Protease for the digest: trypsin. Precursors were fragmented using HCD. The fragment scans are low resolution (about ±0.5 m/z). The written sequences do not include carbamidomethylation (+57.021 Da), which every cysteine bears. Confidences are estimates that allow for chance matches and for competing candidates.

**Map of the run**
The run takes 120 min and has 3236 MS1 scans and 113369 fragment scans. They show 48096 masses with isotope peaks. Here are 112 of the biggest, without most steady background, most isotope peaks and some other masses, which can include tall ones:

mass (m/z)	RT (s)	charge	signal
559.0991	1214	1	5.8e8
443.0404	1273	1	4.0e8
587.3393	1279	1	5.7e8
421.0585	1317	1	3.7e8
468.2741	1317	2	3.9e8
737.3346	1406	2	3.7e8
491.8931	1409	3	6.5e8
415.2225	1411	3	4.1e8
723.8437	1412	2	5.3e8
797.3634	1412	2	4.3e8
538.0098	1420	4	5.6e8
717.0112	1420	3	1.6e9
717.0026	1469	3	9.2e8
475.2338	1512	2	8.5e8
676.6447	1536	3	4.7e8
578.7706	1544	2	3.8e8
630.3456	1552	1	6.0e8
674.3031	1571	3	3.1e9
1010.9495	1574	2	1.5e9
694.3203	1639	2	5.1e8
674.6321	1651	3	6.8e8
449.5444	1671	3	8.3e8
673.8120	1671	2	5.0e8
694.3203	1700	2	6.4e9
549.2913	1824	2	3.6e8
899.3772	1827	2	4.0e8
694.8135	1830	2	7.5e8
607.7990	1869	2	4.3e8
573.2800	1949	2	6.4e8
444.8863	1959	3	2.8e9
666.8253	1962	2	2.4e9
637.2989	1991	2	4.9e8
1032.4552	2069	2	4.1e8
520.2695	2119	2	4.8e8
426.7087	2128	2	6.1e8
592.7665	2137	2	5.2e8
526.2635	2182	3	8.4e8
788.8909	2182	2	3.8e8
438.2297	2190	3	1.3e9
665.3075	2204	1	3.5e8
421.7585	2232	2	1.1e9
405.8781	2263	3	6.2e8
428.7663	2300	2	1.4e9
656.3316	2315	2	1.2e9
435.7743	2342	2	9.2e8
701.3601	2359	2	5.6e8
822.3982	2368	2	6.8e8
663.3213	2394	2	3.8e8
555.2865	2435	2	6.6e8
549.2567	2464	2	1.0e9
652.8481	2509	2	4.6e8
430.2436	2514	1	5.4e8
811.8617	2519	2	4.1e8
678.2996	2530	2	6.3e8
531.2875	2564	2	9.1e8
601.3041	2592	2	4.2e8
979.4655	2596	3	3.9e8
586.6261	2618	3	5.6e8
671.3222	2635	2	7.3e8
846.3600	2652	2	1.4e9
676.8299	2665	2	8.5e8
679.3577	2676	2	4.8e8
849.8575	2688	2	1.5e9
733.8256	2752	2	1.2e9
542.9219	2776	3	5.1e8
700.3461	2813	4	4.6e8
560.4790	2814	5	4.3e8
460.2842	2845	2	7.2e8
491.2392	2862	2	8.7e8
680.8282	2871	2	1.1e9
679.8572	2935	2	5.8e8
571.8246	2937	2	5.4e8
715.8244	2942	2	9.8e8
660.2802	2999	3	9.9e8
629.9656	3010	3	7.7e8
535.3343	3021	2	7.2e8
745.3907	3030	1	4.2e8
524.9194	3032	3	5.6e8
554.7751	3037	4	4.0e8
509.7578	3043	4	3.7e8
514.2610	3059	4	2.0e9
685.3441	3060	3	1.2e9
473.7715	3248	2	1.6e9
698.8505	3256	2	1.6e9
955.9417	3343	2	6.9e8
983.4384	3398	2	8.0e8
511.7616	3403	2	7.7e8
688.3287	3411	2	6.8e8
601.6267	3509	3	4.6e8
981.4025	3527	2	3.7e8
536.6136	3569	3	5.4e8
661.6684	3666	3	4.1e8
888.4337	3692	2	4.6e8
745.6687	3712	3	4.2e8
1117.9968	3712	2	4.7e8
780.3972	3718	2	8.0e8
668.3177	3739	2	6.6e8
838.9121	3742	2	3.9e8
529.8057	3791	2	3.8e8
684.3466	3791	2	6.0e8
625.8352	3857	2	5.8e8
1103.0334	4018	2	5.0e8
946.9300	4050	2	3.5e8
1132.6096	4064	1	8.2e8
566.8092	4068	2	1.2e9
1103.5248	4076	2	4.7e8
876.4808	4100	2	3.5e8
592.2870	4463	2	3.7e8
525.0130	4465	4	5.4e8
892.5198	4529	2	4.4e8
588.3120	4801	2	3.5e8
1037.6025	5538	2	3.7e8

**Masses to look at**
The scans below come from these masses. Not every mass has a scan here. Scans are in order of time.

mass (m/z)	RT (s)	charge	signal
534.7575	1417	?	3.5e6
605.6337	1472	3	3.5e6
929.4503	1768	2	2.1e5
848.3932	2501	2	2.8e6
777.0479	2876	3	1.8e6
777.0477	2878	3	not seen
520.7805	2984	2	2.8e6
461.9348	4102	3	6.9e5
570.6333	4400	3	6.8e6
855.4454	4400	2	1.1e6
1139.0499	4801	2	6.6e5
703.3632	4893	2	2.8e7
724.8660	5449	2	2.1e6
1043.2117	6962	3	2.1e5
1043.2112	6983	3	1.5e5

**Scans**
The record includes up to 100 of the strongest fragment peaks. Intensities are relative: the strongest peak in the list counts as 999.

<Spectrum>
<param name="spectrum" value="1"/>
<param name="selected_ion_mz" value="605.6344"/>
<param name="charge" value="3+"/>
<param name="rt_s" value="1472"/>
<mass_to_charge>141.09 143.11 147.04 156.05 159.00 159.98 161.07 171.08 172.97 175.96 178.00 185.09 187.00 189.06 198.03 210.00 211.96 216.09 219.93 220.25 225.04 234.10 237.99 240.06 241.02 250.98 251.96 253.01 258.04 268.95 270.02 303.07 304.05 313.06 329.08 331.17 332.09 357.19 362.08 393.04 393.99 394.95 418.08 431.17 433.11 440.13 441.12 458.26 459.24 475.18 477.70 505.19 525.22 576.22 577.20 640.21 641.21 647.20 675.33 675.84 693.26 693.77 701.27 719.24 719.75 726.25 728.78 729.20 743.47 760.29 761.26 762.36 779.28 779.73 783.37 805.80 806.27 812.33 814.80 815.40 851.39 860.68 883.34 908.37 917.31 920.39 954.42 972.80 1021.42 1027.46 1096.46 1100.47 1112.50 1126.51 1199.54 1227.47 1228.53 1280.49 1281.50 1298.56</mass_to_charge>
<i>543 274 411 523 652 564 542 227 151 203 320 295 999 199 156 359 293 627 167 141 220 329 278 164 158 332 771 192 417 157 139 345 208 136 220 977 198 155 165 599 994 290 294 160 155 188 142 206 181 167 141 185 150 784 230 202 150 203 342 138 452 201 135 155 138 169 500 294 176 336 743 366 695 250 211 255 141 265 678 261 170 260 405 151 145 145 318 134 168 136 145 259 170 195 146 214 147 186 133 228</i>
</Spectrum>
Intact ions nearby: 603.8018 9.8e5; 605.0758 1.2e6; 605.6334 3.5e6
Top hit: GEATAERPGEAAVASSPSK (secure)
Annotated peaks: 147.04 [y1]; 159.00 [a2]; 187.00 [b2]; 234.10 [y2]; 240.06 [b3-H2O]; 258.04 [b3]; 331.17 [y3]; 418.08 [y4]; 505.19 [y5]; 576.22 [y6]; 577.20 [y6 isotope]; 675.33 [y7]; 693.26 [y14++]; 728.78 [y15++]; 779.28 [y16++]; 812.33 [b8]; 814.80 [y17++]; 1100.47 [y12]

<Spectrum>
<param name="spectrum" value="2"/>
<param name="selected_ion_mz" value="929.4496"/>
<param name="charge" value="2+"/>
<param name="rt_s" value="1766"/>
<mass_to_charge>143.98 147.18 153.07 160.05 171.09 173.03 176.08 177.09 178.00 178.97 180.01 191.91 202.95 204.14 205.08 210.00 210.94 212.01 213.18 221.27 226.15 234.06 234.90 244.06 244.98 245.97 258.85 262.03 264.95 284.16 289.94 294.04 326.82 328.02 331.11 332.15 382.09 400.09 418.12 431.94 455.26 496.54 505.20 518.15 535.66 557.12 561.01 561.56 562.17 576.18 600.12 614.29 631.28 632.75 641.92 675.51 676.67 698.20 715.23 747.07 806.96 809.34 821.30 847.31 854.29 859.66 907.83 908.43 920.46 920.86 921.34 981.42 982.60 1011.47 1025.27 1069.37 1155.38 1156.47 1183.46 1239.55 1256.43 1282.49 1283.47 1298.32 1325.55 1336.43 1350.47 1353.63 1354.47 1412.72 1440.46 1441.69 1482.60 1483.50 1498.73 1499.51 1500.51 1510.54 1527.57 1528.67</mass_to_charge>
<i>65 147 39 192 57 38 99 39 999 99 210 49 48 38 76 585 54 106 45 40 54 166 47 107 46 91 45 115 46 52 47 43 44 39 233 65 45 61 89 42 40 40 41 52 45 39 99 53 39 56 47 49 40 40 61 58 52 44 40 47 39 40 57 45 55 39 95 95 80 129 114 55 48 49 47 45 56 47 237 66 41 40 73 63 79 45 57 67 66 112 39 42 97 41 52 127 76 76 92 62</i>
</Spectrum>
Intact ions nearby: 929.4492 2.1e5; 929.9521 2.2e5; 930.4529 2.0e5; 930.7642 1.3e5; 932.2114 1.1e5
Top hit: not identified

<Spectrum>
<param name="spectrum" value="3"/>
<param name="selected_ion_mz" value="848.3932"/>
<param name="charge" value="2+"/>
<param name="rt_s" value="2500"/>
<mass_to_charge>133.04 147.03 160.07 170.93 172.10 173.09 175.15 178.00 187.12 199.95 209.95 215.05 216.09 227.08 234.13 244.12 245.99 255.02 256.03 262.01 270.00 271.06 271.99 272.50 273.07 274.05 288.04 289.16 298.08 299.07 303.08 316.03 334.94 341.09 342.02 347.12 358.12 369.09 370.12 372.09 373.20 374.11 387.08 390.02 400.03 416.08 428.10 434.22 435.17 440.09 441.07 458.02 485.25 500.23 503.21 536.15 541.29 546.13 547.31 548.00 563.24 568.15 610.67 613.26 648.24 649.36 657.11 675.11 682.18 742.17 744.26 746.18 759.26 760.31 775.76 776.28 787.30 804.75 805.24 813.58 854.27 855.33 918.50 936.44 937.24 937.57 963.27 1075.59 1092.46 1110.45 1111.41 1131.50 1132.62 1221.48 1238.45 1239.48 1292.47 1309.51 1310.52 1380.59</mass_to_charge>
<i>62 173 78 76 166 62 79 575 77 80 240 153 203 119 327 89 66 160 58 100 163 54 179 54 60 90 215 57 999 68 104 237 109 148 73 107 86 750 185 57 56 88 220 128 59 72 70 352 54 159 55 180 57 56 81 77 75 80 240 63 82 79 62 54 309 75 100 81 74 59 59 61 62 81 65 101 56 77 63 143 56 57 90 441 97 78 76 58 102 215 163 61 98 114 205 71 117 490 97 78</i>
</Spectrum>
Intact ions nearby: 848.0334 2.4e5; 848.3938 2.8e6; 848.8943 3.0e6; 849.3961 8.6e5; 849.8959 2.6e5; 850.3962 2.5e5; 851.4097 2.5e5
Top hit: (carb)-GNTAAQM(ox)CQTLSLNK (favoured)
Annotated peaks: 147.03 [y1]; 187.12 [a2]; 215.05 [b2]; 244.12 [y2-NH3]; 288.04 [a3]; 298.08 [b3-H2O]; 316.03 [b3]; 369.09 [b4-H2O]; 374.11 [y3]; 387.08 [b4]; 440.09 [b5-H2O]; 458.02 [b5]; 568.15 [b6-H2O]; 1092.46 [y9-H2O]; 1110.45 [y9]; 1111.41 [y9 isotope]; 1221.48 [y10-NH3]; 1238.45 [y10]; 1239.48 [y10 isotope]; 1292.47 [y11-NH3]; 1309.51 [y11]; 1310.52 [y11 isotope]; 1380.59 [y12]

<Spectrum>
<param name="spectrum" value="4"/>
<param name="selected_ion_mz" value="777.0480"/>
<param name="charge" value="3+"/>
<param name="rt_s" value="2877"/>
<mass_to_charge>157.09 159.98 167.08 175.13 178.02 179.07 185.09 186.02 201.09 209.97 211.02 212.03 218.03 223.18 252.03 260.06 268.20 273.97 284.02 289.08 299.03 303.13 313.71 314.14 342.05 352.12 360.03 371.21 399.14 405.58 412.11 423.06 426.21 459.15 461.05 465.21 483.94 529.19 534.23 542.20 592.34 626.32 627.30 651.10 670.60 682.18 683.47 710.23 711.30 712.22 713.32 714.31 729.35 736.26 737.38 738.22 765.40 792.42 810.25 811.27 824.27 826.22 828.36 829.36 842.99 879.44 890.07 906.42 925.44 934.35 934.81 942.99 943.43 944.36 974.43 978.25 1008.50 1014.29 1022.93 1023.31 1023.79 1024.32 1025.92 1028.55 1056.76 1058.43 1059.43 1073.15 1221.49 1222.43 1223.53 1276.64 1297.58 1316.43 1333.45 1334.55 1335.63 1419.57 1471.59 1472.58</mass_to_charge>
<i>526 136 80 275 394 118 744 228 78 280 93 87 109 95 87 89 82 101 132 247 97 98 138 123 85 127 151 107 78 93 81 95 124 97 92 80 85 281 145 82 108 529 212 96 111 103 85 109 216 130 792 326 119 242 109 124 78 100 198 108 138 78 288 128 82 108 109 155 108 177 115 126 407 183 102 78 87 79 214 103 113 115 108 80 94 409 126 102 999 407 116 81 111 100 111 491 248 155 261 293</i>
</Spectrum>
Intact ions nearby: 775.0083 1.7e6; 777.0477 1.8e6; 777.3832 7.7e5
Top hit: ALVCQATLHIYDDDSPPKER as its M+1 isotope (secure)
Annotated peaks: 157.09 [a2 or y1-H2O]; 167.08 [b2-H2O]; 175.13 [y1]; 185.09 [b2]; 426.21 [b4-H2O]; 529.19 [y4]; 626.32 [y5]; 627.30 [y5 isotope]; 713.32 [y6]; 714.31 [y6 isotope]; 736.26 [y12++]; 828.36 [y7]; 829.36 [y7 isotope]; 925.44 [y8-H2O]; 942.99 [y16++]; 943.43 [y8]; 944.36 [y8 isotope]; 1022.93 [y17++]; 1058.43 [y9]; 1059.43 [y9 isotope]; 1221.49 [y10]; 1222.43 [y10 isotope]; 1334.55 [y11]; 1335.63 [y11 isotope]; 1471.59 [y12]; 1472.58 [y12 isotope]

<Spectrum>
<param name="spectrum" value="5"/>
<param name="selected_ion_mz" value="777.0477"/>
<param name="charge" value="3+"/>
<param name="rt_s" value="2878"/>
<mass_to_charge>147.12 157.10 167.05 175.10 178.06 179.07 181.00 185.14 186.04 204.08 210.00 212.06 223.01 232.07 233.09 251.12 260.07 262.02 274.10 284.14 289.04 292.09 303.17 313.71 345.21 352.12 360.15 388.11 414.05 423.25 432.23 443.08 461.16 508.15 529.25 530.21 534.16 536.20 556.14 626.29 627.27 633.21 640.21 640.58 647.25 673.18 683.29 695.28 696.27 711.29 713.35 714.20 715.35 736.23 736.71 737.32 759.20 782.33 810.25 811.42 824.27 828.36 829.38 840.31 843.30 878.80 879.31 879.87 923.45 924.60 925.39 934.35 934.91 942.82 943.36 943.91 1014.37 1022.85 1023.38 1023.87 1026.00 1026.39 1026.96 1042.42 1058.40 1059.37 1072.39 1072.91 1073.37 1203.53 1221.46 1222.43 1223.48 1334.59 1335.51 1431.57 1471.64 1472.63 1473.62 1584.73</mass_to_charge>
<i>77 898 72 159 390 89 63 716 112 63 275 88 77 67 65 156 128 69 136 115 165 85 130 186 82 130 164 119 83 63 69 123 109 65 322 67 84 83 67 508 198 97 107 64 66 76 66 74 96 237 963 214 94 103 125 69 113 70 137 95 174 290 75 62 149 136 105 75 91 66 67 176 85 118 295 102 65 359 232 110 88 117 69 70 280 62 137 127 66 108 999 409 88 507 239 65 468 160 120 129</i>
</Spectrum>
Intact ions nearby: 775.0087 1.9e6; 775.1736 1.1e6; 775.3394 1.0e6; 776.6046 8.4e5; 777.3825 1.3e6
Top hit: ALVCQATLHIYDDDSPPKER as its M+1 isotope (secure)
Annotated peaks: 157.10 [a2 or y1-H2O]; 167.05 [b2-H2O]; 175.10 [y1]; 185.14 [b2]; 284.14 [b3]; 313.71 [y5++]; 432.23 [y3]; 529.25 [y4]; 530.21 [y4 isotope]; 626.29 [y5]; 627.27 [y5 isotope]; 695.28 [y6-H2O]; 696.27 [y6-NH3]; 713.35 [y6]; 714.20 [y6 isotope]; 736.71 [y12++]; 828.36 [y7]; 840.31 [b8-NH3]; 878.80 [y15++]; 925.39 [y8-H2O]; 942.82 [y16++]; 943.36 [y8]; 1022.85 [y17++]; 1058.40 [y9]; 1059.37 [y9 isotope]; 1072.39 [y18++]; 1221.46 [y10]; 1222.43 [y10 isotope]; 1334.59 [y11]; 1335.51 [y11 isotope]; 1471.64 [y12]; 1472.63 [y12 isotope]; 1584.73 [y13]

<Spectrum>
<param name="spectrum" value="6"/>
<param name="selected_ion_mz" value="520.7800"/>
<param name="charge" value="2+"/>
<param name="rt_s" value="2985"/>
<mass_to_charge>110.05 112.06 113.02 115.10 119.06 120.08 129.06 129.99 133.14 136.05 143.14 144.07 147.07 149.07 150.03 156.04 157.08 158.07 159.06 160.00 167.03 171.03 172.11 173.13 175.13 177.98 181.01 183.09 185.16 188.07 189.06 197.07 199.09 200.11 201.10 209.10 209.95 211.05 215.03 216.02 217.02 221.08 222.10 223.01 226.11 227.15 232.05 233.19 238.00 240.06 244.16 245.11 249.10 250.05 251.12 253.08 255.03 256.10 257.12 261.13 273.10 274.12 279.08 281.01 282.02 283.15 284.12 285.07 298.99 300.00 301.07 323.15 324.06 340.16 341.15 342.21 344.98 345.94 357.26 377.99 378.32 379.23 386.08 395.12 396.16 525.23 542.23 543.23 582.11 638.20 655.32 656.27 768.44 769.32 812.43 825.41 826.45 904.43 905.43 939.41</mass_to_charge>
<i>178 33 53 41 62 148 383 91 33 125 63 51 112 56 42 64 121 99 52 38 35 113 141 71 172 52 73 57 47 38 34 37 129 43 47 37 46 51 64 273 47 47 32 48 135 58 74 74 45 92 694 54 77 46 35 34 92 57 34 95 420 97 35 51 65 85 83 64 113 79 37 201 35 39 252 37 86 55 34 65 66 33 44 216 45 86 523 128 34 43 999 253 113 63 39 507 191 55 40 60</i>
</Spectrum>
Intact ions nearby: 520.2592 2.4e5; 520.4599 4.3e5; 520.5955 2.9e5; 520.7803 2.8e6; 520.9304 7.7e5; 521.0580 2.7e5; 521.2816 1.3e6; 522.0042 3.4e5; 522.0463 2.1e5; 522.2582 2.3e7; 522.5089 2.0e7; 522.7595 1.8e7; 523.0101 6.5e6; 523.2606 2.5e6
Top hit: TNGILFYGR (secure)
Annotated peaks: 120.08 [imm F]; 136.05 [imm Y]; 157.08 [y1-H2O]; 175.13 [y1]; 188.07 [a2]; 199.09 [b2-NH3]; 215.03 [y2-NH3]; 216.02 [b2]; 232.05 [y2]; 255.03 [b3-H2O]; 273.10 [b3]; 386.08 [b4]; 395.12 [y3]; 396.16 [y3 isotope]; 525.23 [y4-NH3]; 542.23 [y4]; 543.23 [y4 isotope]; 655.32 [y5]; 656.27 [y5 isotope]; 768.44 [y6]; 769.32 [y6 isotope]; 825.41 [y7]; 826.45 [y7 isotope]; 939.41 [y8]

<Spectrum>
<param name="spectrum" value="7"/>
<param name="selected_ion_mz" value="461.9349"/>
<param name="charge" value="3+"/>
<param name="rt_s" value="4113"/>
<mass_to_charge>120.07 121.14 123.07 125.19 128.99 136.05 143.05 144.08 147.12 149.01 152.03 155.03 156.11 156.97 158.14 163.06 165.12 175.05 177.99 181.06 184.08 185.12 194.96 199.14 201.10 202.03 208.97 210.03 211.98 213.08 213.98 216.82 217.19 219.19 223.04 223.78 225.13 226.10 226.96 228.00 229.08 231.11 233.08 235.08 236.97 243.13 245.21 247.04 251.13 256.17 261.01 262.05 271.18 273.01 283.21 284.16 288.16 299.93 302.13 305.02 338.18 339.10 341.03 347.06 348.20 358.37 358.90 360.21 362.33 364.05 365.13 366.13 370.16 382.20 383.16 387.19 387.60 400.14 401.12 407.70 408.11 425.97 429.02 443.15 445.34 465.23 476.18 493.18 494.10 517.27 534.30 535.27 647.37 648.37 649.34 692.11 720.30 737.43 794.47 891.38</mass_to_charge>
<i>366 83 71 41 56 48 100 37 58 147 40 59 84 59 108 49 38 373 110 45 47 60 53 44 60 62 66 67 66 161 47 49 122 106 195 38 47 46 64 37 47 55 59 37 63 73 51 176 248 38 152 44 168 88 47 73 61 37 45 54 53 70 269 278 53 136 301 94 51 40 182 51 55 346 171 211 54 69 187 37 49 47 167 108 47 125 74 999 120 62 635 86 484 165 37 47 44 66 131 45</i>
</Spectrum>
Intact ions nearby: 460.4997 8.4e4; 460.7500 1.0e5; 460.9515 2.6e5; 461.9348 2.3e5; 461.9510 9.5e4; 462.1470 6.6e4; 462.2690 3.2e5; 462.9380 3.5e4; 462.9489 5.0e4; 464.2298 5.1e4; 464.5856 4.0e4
Top hit: HLNQPFIFVLR (favoured); HLNQPFLFVLR (outside chance)
I/L variants: identical fragment masses.
Annotated peaks (first sequence): 120.07 [imm F]; 158.14 [y1-NH3]; 175.05 [y1]; 223.04 [a2]; 233.08 [b2-H2O]; 247.04 [b4++]; 251.13 [b2]; 271.18 [y2-NH3]; 288.16 [y2]; 347.06 [b3-H2O]; 360.21 [b6-H2O++]; 365.13 [b3]; 366.13 [b3 isotope]; 387.19 [y3]; 465.23 [a4]; 476.18 [b4-NH3]; 493.18 [b4]; 494.10 [b4 isotope]; 517.27 [y4-NH3]; 534.30 [y4]; 535.27 [y4 isotope]; 647.37 [y5]; 648.37 [y5 isotope]; 794.47 [y6]

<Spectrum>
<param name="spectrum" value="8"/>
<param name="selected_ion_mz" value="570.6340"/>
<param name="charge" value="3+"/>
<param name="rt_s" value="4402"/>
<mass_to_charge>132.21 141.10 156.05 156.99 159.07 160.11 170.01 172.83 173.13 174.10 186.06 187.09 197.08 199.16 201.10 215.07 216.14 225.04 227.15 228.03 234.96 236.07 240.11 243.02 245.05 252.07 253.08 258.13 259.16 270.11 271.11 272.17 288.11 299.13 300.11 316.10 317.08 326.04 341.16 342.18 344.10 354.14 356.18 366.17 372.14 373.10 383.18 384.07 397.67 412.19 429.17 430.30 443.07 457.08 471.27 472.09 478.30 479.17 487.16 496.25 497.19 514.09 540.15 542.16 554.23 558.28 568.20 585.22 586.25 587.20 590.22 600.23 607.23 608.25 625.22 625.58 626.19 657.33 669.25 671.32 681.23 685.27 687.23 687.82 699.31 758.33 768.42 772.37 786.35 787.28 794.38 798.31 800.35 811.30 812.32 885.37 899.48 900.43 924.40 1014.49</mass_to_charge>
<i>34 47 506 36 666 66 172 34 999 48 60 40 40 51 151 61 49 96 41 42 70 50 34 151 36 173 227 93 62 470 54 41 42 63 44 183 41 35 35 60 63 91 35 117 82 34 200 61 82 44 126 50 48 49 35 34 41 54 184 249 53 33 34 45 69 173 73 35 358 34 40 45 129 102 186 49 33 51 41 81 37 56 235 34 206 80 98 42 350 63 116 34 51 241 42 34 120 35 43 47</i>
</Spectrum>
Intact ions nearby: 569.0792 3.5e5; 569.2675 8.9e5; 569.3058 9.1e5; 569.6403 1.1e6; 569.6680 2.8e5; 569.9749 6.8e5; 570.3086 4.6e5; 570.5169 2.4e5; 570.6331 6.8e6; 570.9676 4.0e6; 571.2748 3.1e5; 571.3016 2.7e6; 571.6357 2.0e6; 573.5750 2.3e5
Top hit: TVGGKEDVIWELLNH (secure)
Annotated peaks: 156.05 [y1]; 159.07 [imm W]; 173.13 [a2]; 201.10 [b2]; 240.11 [b3-H2O]; 252.07 [y2-H2O]; 253.08 [y2-NH3]; 258.13 [b3]; 270.11 [y2]; 344.10 [b7++]; 366.17 [y3-NH3]; 383.18 [y3]; 384.07 [y3 isotope]; 496.25 [y4]; 497.19 [y4 isotope]; 554.23 [b6-H2O]; 625.22 [y5]; 687.23 [b7]; 786.35 [b8]; 787.28 [b8 isotope]; 794.38 [y6-NH3]; 811.30 [y6]; 812.32 [y6 isotope]; 899.48 [b9]; 900.43 [b9 isotope]; 924.40 [y7]

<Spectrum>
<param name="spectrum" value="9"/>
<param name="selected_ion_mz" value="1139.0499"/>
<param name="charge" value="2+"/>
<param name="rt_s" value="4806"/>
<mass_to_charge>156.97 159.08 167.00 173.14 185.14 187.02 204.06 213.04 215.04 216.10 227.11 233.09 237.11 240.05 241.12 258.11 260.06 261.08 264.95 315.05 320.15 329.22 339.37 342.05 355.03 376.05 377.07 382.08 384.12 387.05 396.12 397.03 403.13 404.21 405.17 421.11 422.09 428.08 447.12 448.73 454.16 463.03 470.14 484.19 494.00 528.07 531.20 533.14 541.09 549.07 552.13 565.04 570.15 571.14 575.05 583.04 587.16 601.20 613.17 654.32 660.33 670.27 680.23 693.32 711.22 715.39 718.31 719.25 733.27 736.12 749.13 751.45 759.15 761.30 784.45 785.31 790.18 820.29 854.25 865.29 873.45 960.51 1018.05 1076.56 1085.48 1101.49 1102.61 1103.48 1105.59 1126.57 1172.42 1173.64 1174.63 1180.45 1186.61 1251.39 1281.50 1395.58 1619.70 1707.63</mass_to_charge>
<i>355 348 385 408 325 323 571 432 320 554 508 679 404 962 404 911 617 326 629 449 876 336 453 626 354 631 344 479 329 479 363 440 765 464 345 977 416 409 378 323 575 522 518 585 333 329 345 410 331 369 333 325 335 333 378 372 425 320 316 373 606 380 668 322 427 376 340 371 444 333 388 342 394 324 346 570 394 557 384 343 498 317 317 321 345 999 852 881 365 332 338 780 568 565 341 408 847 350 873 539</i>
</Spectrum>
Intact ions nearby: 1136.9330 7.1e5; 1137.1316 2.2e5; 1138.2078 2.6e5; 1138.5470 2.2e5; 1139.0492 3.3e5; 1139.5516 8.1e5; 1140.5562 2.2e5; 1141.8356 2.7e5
Top hit: TAFISDFTITADENAFTGDIK (probable)
Annotated peaks: 173.14 [b2]; 260.06 [y2]; 320.15 [b3]; 533.14 [y5]; 680.23 [y6]; 751.45 [y7]; 865.29 [y8 or b8-H2O]; 1180.45 [y11]; 1281.50 [y12]

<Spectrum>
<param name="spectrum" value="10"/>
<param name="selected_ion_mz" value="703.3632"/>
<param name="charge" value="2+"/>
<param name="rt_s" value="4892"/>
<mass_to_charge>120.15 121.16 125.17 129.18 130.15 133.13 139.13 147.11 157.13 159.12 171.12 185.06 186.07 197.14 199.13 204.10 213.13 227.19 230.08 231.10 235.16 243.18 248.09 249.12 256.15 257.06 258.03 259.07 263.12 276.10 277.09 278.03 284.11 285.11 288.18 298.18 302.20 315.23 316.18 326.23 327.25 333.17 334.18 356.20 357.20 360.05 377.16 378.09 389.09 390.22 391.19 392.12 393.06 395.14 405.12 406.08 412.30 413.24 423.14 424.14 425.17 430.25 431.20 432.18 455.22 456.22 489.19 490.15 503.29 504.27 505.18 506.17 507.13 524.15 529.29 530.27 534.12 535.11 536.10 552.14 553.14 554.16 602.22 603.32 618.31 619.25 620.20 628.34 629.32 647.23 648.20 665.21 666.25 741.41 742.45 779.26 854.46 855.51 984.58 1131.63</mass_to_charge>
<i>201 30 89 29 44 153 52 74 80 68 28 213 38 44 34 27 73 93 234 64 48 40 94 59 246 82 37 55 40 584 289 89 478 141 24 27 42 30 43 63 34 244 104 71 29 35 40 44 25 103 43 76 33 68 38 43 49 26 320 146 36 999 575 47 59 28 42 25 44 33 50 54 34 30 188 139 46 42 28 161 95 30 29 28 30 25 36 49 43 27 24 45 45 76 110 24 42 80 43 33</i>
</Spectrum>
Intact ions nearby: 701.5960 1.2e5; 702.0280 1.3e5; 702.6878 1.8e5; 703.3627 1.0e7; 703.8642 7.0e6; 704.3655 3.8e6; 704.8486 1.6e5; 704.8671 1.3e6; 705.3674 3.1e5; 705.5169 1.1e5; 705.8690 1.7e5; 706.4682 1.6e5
Top hit: CDFEILVVPWK (secure)
Annotated peaks: 120.15 [imm F]; 133.13 [a1]; 147.11 [y1]; 159.12 [imm W]; 248.09 [a2]; 276.10 [b2]; 316.18 [y2-NH3]; 333.17 [y2]; 395.14 [a3]; 405.12 [b3-H2O]; 423.14 [b3]; 430.25 [y3]; 524.15 [a4]; 529.29 [y4]; 534.12 [b4-H2O]; 552.14 [b4]; 628.34 [y5]; 647.23 [b5-H2O]; 665.21 [b5]; 741.41 [y6]; 854.46 [y7]

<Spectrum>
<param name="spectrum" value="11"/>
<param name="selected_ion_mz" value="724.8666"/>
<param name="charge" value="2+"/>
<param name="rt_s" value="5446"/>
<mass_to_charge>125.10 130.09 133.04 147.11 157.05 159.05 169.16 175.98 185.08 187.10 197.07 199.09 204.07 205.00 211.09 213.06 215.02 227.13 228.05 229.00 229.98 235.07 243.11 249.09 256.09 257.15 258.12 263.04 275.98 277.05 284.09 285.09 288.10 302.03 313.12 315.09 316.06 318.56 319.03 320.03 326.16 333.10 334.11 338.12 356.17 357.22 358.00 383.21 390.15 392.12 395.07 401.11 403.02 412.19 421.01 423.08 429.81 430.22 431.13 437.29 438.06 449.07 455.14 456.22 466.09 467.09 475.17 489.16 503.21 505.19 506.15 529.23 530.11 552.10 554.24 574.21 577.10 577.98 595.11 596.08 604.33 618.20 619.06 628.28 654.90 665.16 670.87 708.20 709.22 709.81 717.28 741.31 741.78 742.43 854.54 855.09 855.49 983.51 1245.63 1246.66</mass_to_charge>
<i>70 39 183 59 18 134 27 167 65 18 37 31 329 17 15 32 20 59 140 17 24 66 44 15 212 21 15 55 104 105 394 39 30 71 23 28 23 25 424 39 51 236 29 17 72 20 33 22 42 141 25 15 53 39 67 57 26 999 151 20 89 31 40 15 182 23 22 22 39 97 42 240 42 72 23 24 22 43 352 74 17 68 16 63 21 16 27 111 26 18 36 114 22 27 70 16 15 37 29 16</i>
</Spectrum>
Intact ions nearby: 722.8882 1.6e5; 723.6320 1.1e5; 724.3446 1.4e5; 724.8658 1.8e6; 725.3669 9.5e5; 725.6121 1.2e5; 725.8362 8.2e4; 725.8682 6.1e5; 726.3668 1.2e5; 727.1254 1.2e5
Relative to scan 10, the neutral mass is about 43.01 Da heavier. Recurring here: scan 10's y1, y2, y3, y4, y5, y6 and y7. Shifted by that mass: that scan's b2 to 319.03, b3 to 466.09, b4 to 595.11, b5 to 708.20.
Top hit: (carb)-CDFEILVVPWK (probable)
Annotated peaks: 130.09 [y1-NH3]; 147.11 [y1]; 159.05 [imm W]; 175.98 [a1]; 204.07 [b1]; 319.03 [b2]; 333.10 [y2]; 412.19 [y3-H2O]; 430.22 [y3]; 431.13 [y3 isotope]; 438.06 [a3]; 466.09 [b3]; 467.09 [b3 isotope]; 529.23 [y4]; 530.11 [y4 isotope]; 577.10 [b4-H2O]; 595.11 [b4]; 596.08 [b4 isotope]; 628.28 [y5]; 708.20 [b5]; 709.22 [b5 isotope]; 741.31 [y6]; 854.54 [y7]; 983.51 [y8]; 1245.63 [y10]; 1246.66 [y10 isotope]

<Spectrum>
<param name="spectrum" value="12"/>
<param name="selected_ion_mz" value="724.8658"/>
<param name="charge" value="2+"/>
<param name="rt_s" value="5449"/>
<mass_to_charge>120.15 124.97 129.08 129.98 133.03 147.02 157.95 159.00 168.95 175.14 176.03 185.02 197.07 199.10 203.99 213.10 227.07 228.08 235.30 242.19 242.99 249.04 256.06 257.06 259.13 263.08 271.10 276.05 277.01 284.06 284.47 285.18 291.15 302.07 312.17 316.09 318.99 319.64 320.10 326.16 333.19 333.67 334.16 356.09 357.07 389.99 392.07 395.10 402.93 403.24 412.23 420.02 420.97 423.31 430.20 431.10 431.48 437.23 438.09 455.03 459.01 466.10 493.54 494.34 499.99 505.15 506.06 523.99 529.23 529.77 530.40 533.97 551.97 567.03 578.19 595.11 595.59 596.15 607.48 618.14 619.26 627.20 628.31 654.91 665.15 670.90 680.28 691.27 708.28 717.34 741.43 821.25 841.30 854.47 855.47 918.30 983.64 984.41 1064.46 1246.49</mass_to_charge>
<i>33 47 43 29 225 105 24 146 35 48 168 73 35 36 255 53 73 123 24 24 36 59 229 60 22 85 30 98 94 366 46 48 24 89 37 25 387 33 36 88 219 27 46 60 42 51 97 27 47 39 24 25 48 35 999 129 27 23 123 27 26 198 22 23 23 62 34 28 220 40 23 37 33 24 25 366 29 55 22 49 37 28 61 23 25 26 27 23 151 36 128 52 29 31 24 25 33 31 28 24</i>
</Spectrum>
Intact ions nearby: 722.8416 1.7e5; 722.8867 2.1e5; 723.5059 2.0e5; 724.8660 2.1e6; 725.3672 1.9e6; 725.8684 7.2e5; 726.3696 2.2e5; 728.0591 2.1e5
Same precursor as scan 11 and at about the same time. Shared peaks include that scan's y1, y2, y3, y4, y5, y6, y7 and y8.
Top hit: (carb)-CDFEILVVPWK (probable)
Annotated peaks: 120.15 [imm F]; 129.08 [y1-H2O]; 147.02 [y1]; 159.00 [imm W]; 176.03 [a1]; 203.99 [b1]; 316.09 [y2-NH3]; 318.99 [b2]; 333.19 [y2]; 412.23 [y3-H2O]; 430.20 [y3]; 431.10 [y3 isotope]; 438.09 [a3]; 466.10 [b3]; 529.23 [y4]; 595.11 [b4]; 628.31 [y5]; 708.28 [b5]; 741.43 [y6]; 821.25 [b6]; 854.47 [y7]; 983.64 [y8]

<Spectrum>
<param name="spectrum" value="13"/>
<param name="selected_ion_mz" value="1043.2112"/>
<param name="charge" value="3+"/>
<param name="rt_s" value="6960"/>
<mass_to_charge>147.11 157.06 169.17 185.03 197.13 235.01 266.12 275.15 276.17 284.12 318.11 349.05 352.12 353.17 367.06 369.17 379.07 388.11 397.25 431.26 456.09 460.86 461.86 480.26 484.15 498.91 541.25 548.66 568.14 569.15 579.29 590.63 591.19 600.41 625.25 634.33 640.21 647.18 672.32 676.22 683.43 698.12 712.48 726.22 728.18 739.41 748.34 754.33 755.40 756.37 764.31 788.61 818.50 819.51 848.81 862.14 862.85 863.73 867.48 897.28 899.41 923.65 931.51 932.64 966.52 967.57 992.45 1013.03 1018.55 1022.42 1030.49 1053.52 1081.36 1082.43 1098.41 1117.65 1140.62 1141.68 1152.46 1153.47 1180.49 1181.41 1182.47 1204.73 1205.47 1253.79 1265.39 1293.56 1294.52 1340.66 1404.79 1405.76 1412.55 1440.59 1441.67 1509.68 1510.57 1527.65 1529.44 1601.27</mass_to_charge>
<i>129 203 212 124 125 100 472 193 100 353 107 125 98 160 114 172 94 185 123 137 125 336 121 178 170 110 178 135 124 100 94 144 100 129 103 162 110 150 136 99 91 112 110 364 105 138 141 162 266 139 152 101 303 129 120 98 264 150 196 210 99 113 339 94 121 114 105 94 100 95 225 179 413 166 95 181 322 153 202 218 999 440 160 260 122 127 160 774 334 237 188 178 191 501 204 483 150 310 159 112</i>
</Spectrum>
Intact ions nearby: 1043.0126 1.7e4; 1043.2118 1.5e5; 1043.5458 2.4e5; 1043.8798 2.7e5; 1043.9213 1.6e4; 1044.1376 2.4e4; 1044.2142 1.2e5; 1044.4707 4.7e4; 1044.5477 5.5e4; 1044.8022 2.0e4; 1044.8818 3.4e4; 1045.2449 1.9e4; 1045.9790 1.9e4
Top hit: ALCEDHPSGNVIFSPVSLSSVLAM(ox)VLLGAK (secure)
Annotated peaks: 147.11 [y1]; 157.06 [a2]; 185.03 [b2]; 275.15 [y3]; 388.11 [y4]; 484.15 [b9++]; 541.25 [b10++]; 600.41 [y6]; 726.22 [b6]; 764.31 [b14++]; 818.50 [y8]; 819.51 [y8 isotope]; 862.85 [b16++]; 931.51 [y9]; 932.64 [y9 isotope]; 1030.49 [y10]; 1081.36 [b10 or y21++]; 1117.65 [y11]; 1152.46 [a11]; 1180.49 [b11]; 1181.41 [b11 isotope]; 1204.73 [y12]; 1293.56 [b12]; 1294.52 [b12 isotope]; 1404.79 [y14]; 1405.76 [y14 isotope]; 1440.59 [b13]; 1441.67 [b13 isotope]; 1509.68 [b14-H2O]; 1510.57 [b14-H2O isotope]; 1527.65 [b14]

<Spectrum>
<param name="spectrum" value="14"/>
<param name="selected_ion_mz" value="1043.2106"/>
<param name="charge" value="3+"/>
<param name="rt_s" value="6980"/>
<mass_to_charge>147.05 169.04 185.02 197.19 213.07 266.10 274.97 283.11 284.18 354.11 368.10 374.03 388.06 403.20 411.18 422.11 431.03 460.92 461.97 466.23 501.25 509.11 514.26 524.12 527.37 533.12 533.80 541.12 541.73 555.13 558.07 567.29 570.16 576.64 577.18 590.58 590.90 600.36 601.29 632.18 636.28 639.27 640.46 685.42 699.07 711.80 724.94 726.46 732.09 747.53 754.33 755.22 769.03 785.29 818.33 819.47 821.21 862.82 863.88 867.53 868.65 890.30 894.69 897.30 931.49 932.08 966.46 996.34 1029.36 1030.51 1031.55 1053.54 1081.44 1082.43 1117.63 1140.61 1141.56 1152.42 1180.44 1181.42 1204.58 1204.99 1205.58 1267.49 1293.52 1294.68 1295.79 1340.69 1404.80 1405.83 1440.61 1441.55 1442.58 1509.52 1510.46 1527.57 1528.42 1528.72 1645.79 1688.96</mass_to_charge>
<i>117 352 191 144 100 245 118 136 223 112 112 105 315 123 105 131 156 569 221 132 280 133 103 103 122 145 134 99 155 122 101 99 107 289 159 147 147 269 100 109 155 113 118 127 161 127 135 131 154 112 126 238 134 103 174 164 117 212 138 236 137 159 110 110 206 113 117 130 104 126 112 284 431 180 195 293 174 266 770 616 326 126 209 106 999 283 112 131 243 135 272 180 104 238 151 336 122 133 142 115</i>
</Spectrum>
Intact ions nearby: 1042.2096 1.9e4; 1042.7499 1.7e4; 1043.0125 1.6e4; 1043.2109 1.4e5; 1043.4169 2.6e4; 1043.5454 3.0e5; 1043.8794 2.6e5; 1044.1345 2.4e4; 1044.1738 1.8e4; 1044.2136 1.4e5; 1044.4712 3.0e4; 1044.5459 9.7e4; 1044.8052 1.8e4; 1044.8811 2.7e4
Same precursor as scan 13 and at about the same time. The peaks in common include that scan's y4, y6, y8, y9, y10, y11, y12 and y14.
Top hit: ALCEDHPSGNVIFSPVSLSSVLAM(ox)VLLGAK (secure)
Annotated peaks: 147.05 [y1]; 185.02 [b2]; 274.97 [y3]; 388.06 [y4]; 466.23 [y9++]; 501.25 [y5]; 541.12 [b10++]; 590.90 [b11++]; 600.36 [y6]; 601.29 [y6 isotope]; 747.53 [y7]; 818.33 [y8]; 862.82 [b16++]; 931.49 [y9]; 1030.51 [y10]; 1081.44 [b10 or y21++]; 1117.63 [y11]; 1152.42 [a11]; 1180.44 [b11]; 1181.42 [b11 isotope]; 1204.58 [y12]; 1293.52 [b12]; 1294.68 [b12 isotope]; 1404.80 [y14]; 1405.83 [y14 isotope]; 1440.61 [b13]; 1441.55 [b13 isotope]; 1527.57 [b14]; 1528.42 [b14 isotope]

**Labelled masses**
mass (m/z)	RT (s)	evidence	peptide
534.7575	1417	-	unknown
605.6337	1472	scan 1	GEATAERPGEAAVASSPSK
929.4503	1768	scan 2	unknown
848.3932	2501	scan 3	(carb)-GNTAAQM(ox)CQTLSLNK (uncertain)
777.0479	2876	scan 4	ALVCQATLHIYDDDSPPKER as its M+1 isotope
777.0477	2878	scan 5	ALVCQATLHIYDDDSPPKER as its M+1 isotope
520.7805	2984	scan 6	TNGILFYGR
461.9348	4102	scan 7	HLNQPFIFVLR (I or L uncertain)
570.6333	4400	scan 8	TVGGKEDVIWELLNH
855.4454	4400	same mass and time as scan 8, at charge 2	TVGGKEDVIWELLNH
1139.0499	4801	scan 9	TAFISDFTITADENAFTGDIK
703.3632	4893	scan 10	CDFEILVVPWK
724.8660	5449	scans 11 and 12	(carb)-CDFEILVVPWK
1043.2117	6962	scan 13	ALCEDHPSGNVIFSPVSLSSVLAM(ox)VLLGAK
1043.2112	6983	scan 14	ALCEDHPSGNVIFSPVSLSSVLAM(ox)VLLGAK